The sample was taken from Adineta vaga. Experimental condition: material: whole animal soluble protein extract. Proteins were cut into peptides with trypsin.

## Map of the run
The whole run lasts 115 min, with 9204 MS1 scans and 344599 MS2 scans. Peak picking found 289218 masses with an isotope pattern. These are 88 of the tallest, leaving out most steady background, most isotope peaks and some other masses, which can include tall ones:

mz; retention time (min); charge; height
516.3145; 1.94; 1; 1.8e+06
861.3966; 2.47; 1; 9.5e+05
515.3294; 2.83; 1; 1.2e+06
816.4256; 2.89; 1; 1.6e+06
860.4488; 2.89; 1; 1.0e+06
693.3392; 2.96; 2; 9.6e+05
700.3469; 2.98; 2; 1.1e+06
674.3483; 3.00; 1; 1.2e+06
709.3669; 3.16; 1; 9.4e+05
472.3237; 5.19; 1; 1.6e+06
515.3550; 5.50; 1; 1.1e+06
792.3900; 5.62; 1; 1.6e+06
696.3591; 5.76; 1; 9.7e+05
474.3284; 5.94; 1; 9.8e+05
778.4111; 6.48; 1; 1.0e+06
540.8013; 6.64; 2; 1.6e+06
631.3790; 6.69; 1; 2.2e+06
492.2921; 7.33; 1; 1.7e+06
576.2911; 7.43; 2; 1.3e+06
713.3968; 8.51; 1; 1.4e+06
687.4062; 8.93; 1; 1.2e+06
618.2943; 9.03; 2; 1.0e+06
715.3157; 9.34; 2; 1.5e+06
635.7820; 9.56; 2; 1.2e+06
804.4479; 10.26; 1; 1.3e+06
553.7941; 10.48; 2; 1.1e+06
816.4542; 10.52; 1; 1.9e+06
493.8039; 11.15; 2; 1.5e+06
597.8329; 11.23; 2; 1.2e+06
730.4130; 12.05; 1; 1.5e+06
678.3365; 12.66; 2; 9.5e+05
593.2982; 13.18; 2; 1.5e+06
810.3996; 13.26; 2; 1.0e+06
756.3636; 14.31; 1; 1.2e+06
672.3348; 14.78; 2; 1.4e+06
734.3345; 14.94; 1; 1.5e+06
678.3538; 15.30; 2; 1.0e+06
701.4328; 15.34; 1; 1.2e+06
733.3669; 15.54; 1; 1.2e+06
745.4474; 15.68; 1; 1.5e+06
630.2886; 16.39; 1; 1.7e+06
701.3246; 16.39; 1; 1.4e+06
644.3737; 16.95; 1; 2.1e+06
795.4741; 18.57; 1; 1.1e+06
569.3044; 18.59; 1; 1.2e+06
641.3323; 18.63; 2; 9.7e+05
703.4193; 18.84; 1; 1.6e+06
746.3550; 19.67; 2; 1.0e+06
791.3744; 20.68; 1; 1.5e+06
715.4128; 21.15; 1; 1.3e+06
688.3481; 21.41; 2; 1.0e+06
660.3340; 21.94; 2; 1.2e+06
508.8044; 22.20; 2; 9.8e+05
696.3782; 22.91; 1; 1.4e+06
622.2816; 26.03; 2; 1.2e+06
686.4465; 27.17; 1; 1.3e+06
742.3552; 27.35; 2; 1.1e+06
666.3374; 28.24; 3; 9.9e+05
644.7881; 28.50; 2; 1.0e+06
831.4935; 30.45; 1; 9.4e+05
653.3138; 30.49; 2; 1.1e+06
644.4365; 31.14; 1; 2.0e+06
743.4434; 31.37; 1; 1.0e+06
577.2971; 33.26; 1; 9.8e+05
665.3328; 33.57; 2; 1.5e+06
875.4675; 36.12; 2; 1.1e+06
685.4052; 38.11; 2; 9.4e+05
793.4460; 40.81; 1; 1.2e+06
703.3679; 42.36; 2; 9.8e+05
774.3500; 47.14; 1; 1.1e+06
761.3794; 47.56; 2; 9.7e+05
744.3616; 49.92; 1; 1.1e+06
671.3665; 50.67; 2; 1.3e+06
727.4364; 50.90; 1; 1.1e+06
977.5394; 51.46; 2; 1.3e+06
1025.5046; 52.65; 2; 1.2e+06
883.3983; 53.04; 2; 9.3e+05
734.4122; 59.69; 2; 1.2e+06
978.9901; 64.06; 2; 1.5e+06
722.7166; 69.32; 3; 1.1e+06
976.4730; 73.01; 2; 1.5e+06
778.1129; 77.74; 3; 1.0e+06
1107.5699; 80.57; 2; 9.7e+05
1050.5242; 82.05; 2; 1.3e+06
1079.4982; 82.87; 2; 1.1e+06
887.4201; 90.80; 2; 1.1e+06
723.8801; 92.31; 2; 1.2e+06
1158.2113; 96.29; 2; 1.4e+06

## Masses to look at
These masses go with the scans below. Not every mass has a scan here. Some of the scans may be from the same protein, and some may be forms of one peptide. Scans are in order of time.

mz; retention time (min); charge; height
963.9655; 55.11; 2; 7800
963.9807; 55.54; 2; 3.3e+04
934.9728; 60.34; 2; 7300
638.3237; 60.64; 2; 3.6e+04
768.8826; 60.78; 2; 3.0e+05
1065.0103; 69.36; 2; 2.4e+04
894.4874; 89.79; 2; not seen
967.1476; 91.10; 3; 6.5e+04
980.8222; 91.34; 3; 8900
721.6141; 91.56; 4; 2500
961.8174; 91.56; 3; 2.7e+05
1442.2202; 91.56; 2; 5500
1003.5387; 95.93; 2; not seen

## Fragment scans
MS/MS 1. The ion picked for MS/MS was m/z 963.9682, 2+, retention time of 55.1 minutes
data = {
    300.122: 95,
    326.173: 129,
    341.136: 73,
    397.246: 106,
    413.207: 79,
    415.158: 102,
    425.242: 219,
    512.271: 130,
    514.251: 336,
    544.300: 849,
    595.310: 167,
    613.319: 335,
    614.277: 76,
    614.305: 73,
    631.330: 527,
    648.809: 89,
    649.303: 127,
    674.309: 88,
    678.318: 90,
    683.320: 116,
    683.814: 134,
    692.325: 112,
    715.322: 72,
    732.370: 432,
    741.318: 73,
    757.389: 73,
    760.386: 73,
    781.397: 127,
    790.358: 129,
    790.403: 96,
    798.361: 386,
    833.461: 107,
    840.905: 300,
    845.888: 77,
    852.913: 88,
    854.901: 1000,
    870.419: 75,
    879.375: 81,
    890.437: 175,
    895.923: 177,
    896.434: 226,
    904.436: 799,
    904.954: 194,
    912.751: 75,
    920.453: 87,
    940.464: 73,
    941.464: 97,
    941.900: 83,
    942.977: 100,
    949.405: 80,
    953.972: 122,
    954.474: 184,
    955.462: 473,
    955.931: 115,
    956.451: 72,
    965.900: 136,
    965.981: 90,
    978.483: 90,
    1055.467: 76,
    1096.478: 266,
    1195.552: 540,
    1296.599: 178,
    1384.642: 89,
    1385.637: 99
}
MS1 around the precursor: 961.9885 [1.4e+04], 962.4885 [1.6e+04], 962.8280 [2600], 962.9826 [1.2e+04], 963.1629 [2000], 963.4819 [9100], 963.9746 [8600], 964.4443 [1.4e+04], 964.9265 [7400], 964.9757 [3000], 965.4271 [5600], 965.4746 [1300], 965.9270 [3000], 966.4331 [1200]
Assignment: NDANPQTHAFVTSPDLVT
ID confidence: secure, 99%
Protein: Aconitate hydratase, mitochondrial (XAT740_LOCUS6923, A0A813XQ30, Adineta ricciae)
Fragment assignments:
300.122 → internal SPD
326.173 → internal PDL
413.207 → internal SPDL
415.158 → b4
425.242 → internal PDLV
544.300 → y5
613.319 → y6-18
631.330 → y6
648.809 → b12(2+)
683.320 → b13-18(2+)
683.814 → b13-17(2+)
692.325 → b13(2+)
732.370 → y7
741.318 → b7
798.361 → b15(2+)
845.888 → b16-18(2+)
854.901 → b16(2+)
895.923 → b17-17(2+)
904.436 → b17(2+)
949.405 → b9
955.462 → parent-17(2+)
1096.478 → b10
1195.552 → b11
1296.599 → b12

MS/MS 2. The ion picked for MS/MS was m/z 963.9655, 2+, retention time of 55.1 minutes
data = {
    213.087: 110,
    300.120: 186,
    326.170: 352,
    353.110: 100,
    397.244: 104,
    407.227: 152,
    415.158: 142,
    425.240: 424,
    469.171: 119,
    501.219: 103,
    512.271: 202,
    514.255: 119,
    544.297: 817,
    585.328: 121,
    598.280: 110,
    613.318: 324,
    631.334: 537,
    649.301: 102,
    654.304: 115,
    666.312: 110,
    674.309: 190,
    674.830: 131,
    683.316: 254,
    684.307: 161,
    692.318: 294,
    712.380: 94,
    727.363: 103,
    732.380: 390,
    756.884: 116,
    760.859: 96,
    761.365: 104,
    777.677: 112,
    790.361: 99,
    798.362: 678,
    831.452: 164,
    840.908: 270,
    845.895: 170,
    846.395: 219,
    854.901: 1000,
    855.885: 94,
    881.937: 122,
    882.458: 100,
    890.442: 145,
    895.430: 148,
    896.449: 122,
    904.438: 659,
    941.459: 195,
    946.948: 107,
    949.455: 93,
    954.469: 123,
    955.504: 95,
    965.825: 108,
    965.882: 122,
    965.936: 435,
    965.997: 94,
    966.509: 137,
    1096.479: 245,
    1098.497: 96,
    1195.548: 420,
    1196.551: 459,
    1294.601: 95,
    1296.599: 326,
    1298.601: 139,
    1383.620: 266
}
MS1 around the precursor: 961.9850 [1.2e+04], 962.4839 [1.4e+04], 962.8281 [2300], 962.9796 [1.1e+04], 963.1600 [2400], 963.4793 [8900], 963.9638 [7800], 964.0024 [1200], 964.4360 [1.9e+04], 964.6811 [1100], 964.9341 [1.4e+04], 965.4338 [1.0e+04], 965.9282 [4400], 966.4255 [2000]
Same precursor as scan 1 and at about the same time. The peaks in common include scan 1's b12, b13(2+), b15(2+), b16(2+), b17(2+), y5, y6 and y7.
Assignment: NDANPQTHAFVTSPDLVT
ID confidence: probable, 90%
Protein: Aconitate hydratase, mitochondrial (XAT740_LOCUS6923, A0A813XQ30, Adineta ricciae)
Fragment assignments:
213.087 → internal PD
300.120 → internal SPD
326.170 → internal PDL
415.158 → b4
425.240 → internal PDLV
544.297 → y5
598.280 → b11(2+)
613.318 → y6-18
631.334 → y6
683.316 → b13-18(2+)
692.318 → b13(2+)
732.380 → y7
756.884 → y14(2+)
798.362 → b15(2+)
831.452 → y8
840.908 → y16-17(2+)
845.895 → b16-18(2+)
846.395 → b16-17(2+)
854.901 → b16(2+)
895.430 → b17-18(2+)
904.438 → b17(2+)
1096.479 → b10
1195.548 → b11
1196.551 → b11 isotope
1296.599 → b12
1383.620 → b13

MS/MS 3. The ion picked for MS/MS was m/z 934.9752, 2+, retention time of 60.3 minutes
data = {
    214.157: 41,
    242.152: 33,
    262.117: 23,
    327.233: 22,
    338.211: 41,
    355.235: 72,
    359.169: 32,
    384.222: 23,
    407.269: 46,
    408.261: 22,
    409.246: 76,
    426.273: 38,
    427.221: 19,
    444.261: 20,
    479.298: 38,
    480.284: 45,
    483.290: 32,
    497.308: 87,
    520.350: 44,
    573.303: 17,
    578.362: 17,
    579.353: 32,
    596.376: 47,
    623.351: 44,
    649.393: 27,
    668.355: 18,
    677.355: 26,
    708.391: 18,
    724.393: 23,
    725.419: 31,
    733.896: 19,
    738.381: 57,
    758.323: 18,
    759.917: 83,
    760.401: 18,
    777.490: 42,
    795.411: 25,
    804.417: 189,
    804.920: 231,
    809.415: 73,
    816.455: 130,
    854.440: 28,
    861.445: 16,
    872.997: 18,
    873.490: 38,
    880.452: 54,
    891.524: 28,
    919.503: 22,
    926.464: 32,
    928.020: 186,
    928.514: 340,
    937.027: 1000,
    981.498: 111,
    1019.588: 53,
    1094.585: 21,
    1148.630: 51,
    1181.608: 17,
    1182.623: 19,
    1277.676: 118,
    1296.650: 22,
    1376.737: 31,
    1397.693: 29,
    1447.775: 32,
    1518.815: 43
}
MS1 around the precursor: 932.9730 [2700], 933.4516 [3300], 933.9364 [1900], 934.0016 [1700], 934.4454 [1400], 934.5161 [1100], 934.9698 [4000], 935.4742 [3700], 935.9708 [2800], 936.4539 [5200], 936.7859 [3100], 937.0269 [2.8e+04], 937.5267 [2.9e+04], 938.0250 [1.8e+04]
Assignment: FNPLTDSLTAADGSK[+57.0215]FK
ID confidence: favoured, 70%
Protein: Aconitate hydratase, mitochondrial (XAT740_LOCUS6923, A0A813XQ30, Adineta ricciae), if the peptide is right
Fragment assignments:
262.117 → b2
359.169 → b3
479.298 → y3
573.303 → b5
623.351 → y5
738.381 → y6
795.411 → y15-18(2+)
804.417 → y15(2+)
804.920 → y15(2+) isotope
809.415 → y7
861.445 → y16(2+)
880.452 → y8
926.464 → parent-17(2+)
981.498 → y9
1094.585 → y10
1181.608 → y11
1296.650 → y12
1397.693 → y13

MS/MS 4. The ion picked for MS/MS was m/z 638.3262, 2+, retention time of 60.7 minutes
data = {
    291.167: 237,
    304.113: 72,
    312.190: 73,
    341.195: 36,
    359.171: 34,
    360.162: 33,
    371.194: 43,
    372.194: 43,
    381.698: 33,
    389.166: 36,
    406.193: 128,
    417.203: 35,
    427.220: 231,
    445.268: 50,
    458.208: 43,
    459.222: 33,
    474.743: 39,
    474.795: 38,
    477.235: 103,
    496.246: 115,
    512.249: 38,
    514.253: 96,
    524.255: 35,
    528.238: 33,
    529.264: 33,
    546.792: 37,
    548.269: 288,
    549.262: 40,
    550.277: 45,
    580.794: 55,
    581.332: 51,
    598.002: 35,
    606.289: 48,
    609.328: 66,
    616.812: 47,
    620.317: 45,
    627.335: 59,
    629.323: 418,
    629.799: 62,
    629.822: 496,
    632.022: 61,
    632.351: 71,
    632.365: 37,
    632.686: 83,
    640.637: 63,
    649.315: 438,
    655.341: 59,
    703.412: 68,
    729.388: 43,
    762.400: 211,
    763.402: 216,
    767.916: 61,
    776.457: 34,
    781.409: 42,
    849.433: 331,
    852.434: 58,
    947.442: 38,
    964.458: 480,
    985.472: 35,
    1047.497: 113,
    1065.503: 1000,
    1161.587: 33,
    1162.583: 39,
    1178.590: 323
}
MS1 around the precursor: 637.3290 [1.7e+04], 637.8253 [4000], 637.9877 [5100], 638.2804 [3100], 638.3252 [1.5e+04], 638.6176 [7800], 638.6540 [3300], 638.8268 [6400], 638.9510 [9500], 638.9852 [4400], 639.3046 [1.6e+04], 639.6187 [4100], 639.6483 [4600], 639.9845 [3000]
Assignment: PLTDSLTAADGSK
ID confidence: secure, 99%
Protein: Aconitate hydratase, mitochondrial (XAT740_LOCUS6923, A0A813XQ30, Adineta ricciae)
Fragment assignments:
291.167 → y3
304.113 → internal TDS
312.190 → b3
381.698 → y8(2+)
389.166 → y4-17
406.193 → y4
427.220 → b4
459.222 → y5-18
477.235 → y5
496.246 → b5-18
514.253 → b5
524.255 → y11-18(2+)
548.269 → y6
580.794 → y12-18(2+)
609.328 → b6-18
627.335 → b6
629.323 → parent-18(2+)
629.822 → parent-18(2+) isotope
649.315 → y7
762.400 → y8
781.409 → b8-18
849.433 → y9
947.442 → y10-17
964.458 → y10
985.472 → b10
1047.497 → y11-18
1065.503 → y11
1178.590 → y12

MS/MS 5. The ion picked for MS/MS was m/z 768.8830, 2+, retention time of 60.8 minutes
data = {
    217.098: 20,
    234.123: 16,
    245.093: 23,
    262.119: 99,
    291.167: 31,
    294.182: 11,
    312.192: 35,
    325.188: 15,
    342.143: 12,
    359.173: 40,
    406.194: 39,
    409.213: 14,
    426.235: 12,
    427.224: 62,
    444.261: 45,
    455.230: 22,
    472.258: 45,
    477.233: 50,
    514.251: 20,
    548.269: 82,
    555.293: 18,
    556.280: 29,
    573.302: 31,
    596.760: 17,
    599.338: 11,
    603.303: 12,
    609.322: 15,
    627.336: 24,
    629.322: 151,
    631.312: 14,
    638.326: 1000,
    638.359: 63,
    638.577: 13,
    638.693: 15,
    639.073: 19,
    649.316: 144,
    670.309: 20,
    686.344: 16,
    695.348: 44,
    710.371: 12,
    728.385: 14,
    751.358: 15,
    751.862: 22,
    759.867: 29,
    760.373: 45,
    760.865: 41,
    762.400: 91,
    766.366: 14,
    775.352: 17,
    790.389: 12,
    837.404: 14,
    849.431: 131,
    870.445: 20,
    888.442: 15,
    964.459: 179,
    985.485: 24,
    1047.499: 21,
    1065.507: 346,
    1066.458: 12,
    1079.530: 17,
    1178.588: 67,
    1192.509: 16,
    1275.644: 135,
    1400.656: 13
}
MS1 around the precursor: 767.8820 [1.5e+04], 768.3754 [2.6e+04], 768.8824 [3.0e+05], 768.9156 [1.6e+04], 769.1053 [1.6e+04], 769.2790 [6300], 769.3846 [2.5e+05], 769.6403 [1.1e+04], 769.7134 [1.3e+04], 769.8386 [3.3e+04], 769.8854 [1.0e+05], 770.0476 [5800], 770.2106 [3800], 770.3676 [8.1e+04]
Compared with scan 4, this peptide measures about 261.11 Da heavier. The peaks in common include scan 4's y5, y6, y7, y8, y9, y10, y11 and y12. Shifted by that mass: scan 4's b3 to 573.302 (b5 here), b6 to 888.442 (b8 here).
Assignment: FNPLTDSLTAADGSK
ID confidence: secure, 99%
Protein: Aconitate hydratase, mitochondrial (XAT740_LOCUS6923, A0A813XQ30, Adineta ricciae)
Fragment assignments:
234.123 → a2
245.093 → b2-17
262.119 → b2
291.167 → y3
294.182 → internal PLT-18
312.192 → internal PLT
325.188 → internal NPL
342.143 → b3-17
359.173 → b3
406.194 → y4
426.235 → internal NPLT
444.261 → a4
455.230 → b4-17
472.258 → b4
477.233 → y5
514.251 → internal PLTDS
548.269 → y6
555.293 → b5-18
556.280 → b5-17
573.302 → b5
627.336 → internal PLTDSL
629.322 → y13-18(2+)
638.326 → y13(2+)
649.316 → y7
686.344 → y14-18(2+)
695.348 → y14(2+)
760.373 → parent-17(2+)
762.400 → y8
849.431 → y9
870.445 → b8-18
888.442 → b8
964.459 → y10
1047.499 → y11-18
1065.507 → y11
1178.588 → y12
1275.644 → y13

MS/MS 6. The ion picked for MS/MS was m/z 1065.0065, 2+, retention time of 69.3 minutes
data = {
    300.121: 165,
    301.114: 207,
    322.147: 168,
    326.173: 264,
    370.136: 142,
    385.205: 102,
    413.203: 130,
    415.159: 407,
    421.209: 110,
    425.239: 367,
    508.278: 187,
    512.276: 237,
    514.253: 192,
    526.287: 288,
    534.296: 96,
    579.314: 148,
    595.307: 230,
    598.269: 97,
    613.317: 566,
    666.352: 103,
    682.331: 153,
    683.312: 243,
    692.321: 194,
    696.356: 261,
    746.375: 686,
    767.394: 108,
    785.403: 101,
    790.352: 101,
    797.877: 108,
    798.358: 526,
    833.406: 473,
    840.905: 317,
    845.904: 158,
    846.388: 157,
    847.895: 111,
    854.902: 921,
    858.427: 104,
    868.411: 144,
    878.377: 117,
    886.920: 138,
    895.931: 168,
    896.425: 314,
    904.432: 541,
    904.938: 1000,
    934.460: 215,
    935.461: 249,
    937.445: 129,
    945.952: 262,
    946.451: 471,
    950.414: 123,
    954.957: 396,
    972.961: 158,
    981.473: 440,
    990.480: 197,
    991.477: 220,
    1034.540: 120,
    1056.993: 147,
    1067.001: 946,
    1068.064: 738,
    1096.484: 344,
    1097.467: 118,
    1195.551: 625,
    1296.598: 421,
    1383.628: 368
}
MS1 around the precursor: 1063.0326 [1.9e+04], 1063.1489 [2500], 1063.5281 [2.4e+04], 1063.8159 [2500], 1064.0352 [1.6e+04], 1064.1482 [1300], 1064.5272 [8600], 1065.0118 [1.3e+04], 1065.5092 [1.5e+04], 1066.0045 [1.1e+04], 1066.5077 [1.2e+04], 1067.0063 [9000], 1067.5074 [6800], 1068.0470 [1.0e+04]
Compared with scan 1, this peptide measures about 202.08 Da heavier. Shared peaks include scan 1's b4, b10, b11, b12, b13(2+), b15(2+), b16(2+) and b17(2+). Shifted by that mass: that scan's y5 to 746.375 (y7 here), y6 to 833.406 (y8 here), y7 to 934.460 (y9 here).
Assignment: NDANPQTHAFVTSPDLVTAM
ID confidence: secure, 99%
Protein: Aconitate hydratase, mitochondrial (XAT740_LOCUS6923, A0A813XQ30, Adineta ricciae)
Fragment assignments:
300.121 → internal SPD
301.114 → b3
322.147 → y3
326.173 → internal PDL
385.205 → internal VTSP
413.203 → internal SPDL
415.159 → b4
421.209 → y4
425.239 → internal PDLV
526.287 → internal PDLVT
534.296 → y5
682.331 → internal PQTHAF
683.312 → b13-18(2+)
692.321 → b13(2+)
746.375 → y7
798.358 → b15(2+)
833.406 → y8
845.904 → b16-18(2+)
846.388 → b16-17(2+)
854.902 → b16(2+)
878.377 → b8
895.931 → b17-17(2+)
896.425 → b17-17(2+) isotope
904.432 → b17(2+)
904.938 → b17(2+) isotope
934.460 → y9
935.461 → y9 isotope
945.952 → b18-18(2+)
946.451 → b18-17(2+)
954.957 → b18(2+)
981.473 → b19-18(2+)
990.480 → b19(2+)
1096.484 → b10
1195.551 → b11
1296.598 → b12
1383.628 → b13

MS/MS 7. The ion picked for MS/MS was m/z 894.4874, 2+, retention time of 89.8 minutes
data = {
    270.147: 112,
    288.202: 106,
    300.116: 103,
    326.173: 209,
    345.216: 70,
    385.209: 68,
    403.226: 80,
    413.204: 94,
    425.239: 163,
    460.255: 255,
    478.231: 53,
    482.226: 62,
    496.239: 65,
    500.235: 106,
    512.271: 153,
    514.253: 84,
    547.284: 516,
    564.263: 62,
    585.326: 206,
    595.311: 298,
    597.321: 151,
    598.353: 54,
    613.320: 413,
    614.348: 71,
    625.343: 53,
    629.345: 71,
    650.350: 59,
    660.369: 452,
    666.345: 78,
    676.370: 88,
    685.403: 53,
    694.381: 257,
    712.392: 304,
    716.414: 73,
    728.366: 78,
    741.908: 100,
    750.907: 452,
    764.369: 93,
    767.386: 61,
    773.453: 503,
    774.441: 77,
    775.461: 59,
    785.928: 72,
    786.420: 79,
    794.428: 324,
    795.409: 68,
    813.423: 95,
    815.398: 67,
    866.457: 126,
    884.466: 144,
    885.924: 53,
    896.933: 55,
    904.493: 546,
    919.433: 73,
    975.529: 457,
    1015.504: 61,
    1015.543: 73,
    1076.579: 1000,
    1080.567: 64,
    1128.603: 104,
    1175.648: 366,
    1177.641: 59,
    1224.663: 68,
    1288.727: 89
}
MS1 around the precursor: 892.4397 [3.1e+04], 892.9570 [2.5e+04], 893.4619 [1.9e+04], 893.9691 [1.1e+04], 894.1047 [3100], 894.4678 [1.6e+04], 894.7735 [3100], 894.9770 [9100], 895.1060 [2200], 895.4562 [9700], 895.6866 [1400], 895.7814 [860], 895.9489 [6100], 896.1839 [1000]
Assignment: VTSPDLVTAMILSGDLR
ID confidence: secure, 99%
Protein: Aconitate hydratase, mitochondrial (XAT740_LOCUS6923, A0A813XQ30, Adineta ricciae)
Fragment assignments:
270.147 → b3-18
288.202 → y2
326.173 → internal PDL
385.209 → b4
403.226 → y3
413.204 → internal SPDL
425.239 → internal PDLV
460.255 → y4
482.226 → b5-18
500.235 → b5
547.284 → y5
585.326 → a6
595.311 → b6-18
597.321 → internal PDLVTA
613.320 → b6
660.369 → y6
694.381 → b7-18
712.392 → b7
741.908 → y14-18(2+)
750.907 → y14(2+)
773.453 → y7
794.428 → y15(2+)
813.423 → b8
866.457 → b9-18
884.466 → b9
904.493 → y8
975.529 → y9
1015.504 → b10
1076.579 → y10
1128.603 → b11
1175.648 → y11
1288.727 → y12

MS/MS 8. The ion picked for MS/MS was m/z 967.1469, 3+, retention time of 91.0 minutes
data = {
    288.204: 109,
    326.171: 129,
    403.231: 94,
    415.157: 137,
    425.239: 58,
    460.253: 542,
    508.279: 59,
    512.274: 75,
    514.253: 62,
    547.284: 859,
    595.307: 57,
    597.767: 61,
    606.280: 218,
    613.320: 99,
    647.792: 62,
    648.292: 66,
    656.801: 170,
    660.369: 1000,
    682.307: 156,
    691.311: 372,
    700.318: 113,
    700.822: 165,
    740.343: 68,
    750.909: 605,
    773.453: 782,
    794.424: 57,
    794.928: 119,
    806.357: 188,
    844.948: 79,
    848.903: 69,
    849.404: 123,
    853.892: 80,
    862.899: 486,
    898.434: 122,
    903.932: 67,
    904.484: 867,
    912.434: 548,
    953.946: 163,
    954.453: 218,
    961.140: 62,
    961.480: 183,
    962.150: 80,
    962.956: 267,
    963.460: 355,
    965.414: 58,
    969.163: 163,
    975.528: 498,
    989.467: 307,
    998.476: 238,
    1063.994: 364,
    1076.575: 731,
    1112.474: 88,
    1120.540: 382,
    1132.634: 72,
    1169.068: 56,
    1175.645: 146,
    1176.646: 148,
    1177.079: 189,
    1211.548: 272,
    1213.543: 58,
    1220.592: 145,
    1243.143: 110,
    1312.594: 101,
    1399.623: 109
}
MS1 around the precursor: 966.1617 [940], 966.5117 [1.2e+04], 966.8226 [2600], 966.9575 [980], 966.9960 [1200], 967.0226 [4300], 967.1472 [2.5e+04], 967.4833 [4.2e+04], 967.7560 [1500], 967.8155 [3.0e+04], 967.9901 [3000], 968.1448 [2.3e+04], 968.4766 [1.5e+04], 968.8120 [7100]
Relative to scan 7, the neutral mass is about 1111.46 Da heavier. Recurring here: that scan's y6, y7, y8, y9, y10, y11, y14(2+) and y15(2+).
Assignment: NDANPQTH[+15.9949]AFVTSPDLVTAMILSGDLR
ID confidence: favoured, 65%
Alternative assignments: NDANP[+15.9949]QTHAFVTSPDLVTAMILSGDLR [outside chance, 30%]
Protein: Aconitate hydratase, mitochondrial (XAT740_LOCUS6923, A0A813XQ30, Adineta ricciae)
Fragment assignments, assuming the first:
288.204 → y2
326.171 → internal PDL
403.231 → y3
415.157 → b4
425.239 → internal PDLV
460.253 → y4
547.284 → y5
597.767 → b11-17(2+)
606.280 → b11(2+)
647.792 → b12-18(2+)
648.292 → b12-17(2+)
656.801 → b12(2+)
660.369 → y6
691.311 → b13-18(2+)
700.318 → b13(2+)
700.822 → b13(2+) isotope
750.909 → y14(2+)
773.453 → y7
794.424 → y15(2+)
806.357 → b15(2+)
844.948 → y16(2+)
853.892 → b16-18(2+)
862.899 → b16(2+)
904.484 → y8
912.434 → b17(2+)
953.946 → b18-18(2+)
954.453 → b18-17(2+)
961.140 → parent-18(3+)
961.480 → parent-17(3+)
962.956 → b18(2+)
963.460 → b18(2+) isotope
965.414 → b9
975.528 → y9
989.467 → b19-18(2+)
998.476 → b19(2+)
1063.994 → b20(2+)
1076.575 → y10
1112.474 → b10
1120.540 → b21(2+)
1175.645 → y11
1176.646 → y11 isotope
1177.079 → b22(2+)
1211.548 → b11
1220.592 → b23(2+)
1243.143 → y23(2+)
1312.594 → b12
1399.623 → b13

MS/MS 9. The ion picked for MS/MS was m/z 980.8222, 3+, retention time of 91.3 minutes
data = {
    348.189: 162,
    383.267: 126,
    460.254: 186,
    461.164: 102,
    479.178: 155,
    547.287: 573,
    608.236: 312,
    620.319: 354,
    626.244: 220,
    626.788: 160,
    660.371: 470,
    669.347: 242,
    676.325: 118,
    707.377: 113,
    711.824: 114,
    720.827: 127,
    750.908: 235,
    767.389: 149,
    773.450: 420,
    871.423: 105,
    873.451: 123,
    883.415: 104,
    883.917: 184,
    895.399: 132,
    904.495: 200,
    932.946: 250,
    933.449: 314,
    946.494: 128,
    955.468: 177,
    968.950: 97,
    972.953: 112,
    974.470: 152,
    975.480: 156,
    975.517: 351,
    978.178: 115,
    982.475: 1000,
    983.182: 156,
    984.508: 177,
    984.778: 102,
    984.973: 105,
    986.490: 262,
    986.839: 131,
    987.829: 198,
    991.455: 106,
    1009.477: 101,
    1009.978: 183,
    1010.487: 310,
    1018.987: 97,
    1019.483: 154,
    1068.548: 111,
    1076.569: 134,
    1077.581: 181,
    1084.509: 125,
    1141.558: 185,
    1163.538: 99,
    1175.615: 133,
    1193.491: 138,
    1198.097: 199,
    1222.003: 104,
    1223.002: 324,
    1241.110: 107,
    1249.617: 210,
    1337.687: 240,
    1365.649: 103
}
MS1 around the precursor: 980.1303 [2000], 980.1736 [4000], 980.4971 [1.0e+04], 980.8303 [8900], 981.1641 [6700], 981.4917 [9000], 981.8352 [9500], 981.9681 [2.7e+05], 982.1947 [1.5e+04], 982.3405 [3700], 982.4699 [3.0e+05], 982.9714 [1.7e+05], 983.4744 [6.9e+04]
Assignment: NDANPQTH[+57.0215]AFVTSPDLVTAMILSGDLR
ID confidence: outside chance, 25%
Alternative assignments: ND[+57.0215]ANPQTHAFVTSPDLVTAMILSGDLR [outside chance, 5%]
Protein: Aconitate hydratase, mitochondrial (XAT740_LOCUS6923, A0A813XQ30, Adineta ricciae), if the peptide is right
Fragment assignments, assuming the first:
460.254 → y4
547.287 → y5
626.788 → b11(2+)
660.371 → y6
711.824 → b13-18(2+)
720.827 → b13(2+)
750.908 → y14(2+)
773.450 → y7
883.415 → b16(2+)
883.917 → b16(2+) isotope
904.495 → y8
932.946 → b17(2+)
933.449 → b17(2+) isotope
974.470 → b18-18(2+)
975.517 → y9
1009.978 → b19-18(2+)
1010.487 → b19-17(2+)
1018.987 → b19(2+)
1019.483 → b19(2+) isotope
1076.569 → y10
1084.509 → b20(2+)
1241.110 → b23(2+)

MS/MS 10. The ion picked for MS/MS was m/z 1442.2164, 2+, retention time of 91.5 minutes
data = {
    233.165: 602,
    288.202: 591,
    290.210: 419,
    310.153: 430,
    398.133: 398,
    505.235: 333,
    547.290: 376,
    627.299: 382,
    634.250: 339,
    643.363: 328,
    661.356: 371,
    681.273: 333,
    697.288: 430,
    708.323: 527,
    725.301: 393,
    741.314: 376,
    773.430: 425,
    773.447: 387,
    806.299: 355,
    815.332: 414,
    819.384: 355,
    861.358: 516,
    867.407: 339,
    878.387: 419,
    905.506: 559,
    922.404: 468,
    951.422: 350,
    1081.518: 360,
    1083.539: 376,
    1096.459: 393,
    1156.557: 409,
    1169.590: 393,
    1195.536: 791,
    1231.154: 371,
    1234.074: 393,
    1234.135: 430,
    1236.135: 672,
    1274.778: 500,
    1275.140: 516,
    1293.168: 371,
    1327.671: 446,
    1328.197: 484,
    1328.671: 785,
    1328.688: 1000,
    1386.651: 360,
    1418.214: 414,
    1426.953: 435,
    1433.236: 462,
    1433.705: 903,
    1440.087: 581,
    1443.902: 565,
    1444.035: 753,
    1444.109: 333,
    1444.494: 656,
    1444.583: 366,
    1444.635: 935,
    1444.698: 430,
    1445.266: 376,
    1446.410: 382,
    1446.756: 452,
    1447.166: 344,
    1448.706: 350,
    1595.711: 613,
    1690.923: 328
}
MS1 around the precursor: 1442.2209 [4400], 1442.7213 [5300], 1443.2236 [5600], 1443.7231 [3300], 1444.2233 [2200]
Compared with scan 1, this peptide measures about 956.50 Da heavier. Shared peaks include scan 1's b7, b10 and b11.
Assignment: NDANPQTHAFVTSPDLVTAMILSGDLR
ID confidence: probable, 90%
Protein: Aconitate hydratase, mitochondrial (XAT740_LOCUS6923, A0A813XQ30, Adineta ricciae)
Fragment assignments:
288.202 → y2
310.153 → internal THA
398.133 → b4-17
547.290 → y5
741.314 → b7
773.447 → y7
861.358 → b8-17
878.387 → b8
1096.459 → b10
1195.536 → b11
1327.671 → y25(2+)
1433.236 → parent-18(2+)
1433.705 → parent-17(2+)
1595.711 → b15

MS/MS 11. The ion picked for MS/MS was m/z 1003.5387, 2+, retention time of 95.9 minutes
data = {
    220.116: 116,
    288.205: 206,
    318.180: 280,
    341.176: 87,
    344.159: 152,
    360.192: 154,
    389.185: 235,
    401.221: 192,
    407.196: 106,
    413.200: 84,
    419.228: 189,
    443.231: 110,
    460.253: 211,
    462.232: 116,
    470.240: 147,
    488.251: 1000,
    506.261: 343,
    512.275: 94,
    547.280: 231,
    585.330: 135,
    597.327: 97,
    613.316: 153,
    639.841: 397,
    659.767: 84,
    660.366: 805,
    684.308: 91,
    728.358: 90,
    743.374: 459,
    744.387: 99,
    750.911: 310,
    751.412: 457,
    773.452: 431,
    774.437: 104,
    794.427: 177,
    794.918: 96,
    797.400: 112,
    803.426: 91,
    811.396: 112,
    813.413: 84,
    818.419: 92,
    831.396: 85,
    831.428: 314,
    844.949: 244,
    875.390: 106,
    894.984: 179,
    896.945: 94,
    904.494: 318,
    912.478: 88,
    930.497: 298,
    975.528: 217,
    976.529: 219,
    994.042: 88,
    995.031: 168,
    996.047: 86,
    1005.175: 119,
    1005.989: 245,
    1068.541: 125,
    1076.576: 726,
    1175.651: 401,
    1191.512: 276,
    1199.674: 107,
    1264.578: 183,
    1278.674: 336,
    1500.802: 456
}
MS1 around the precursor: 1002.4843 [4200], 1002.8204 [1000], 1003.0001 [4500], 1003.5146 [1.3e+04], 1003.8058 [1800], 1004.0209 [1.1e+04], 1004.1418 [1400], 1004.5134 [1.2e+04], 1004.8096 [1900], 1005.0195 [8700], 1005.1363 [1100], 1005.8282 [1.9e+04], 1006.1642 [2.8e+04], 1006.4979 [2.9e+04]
Relative to scan 7, the neutral mass is about 218.10 Da heavier. The peaks in common include that scan's y6, y7, y8, y9, y10, y11, y14(2+) and y15(2+). Shifted by that mass: that scan's b6 to 831.428 (b8 here), b7 to 930.497 (b9 here).
Assignment: AFVTSPDLVTAMILSGDLR
ID confidence: secure, 99%
Protein: Aconitate hydratase, mitochondrial (XAT740_LOCUS6923, A0A813XQ30, Adineta ricciae)
Fragment assignments:
288.205 → y2
318.180 → b3
401.221 → b4-18
413.200 → internal SPDL
419.228 → b4
443.231 → y4-17
460.253 → y4
488.251 → b5-18
506.261 → b5
547.280 → y5
597.327 → internal PDLVTA
660.366 → y6
750.911 → y14(2+)
751.412 → y14(2+) isotope
773.452 → y7
794.427 → y15(2+)
803.426 → a8
813.413 → b8-18
831.428 → b8
844.949 → y16(2+)
904.494 → y8
912.478 → b9-18
930.497 → b9
975.528 → y9
976.529 → y9 isotope
995.031 → parent-17(2+)
1076.576 → y10
1175.651 → y11
1500.802 → y14

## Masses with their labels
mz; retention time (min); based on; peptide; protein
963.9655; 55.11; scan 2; NDANPQTHAFVTSPDLVT; Aconitate hydratase, mitochondrial (A0A813XQ30)
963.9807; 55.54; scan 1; NDANPQTHAFVTSPDLVT; Aconitate hydratase, mitochondrial (A0A813XQ30)
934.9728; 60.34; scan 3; FNPLTDSLTAADGSK[+57.0215]FK (uncertain); Aconitate hydratase, mitochondrial (A0A813XQ30), if the peptide is right
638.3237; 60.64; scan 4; PLTDSLTAADGSK; Aconitate hydratase, mitochondrial (A0A813XQ30)
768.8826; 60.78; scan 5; FNPLTDSLTAADGSK; Aconitate hydratase, mitochondrial (A0A813XQ30)
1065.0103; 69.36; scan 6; NDANPQTHAFVTSPDLVTAM; Aconitate hydratase, mitochondrial (A0A813XQ30)
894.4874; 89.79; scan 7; VTSPDLVTAMILSGDLR; Aconitate hydratase, mitochondrial (A0A813XQ30)
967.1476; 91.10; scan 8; NDANPQTH[+15.9949]AFVTSPDLVTAMILSGDLR (site uncertain); Aconitate hydratase, mitochondrial (A0A813XQ30)
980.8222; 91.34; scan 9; NDANPQTH[+57.0215]AFVTSPDLVTAMILSGDLR (only a guess); Aconitate hydratase, mitochondrial (A0A813XQ30), if the peptide is right
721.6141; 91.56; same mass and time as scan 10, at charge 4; NDANPQTHAFVTSPDLVTAMILSGDLR; Aconitate hydratase, mitochondrial (A0A813XQ30)
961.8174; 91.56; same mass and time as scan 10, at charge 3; NDANPQTHAFVTSPDLVTAMILSGDLR; Aconitate hydratase, mitochondrial (A0A813XQ30)
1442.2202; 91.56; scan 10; NDANPQTHAFVTSPDLVTAMILSGDLR; Aconitate hydratase, mitochondrial (A0A813XQ30)
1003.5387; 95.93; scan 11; AFVTSPDLVTAMILSGDLR; Aconitate hydratase, mitochondrial (A0A813XQ30)

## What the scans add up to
- Scans 1, 2, 4, 5, 6, 7, 8, 10 and 11: 7 peptides of Aconitate hydratase, mitochondrial (XAT740_LOCUS6923, A0A813XQ30, Adineta ricciae). These scans cover residues 493-534 of its 803 residues. Scans 3 and 9 may belong here too.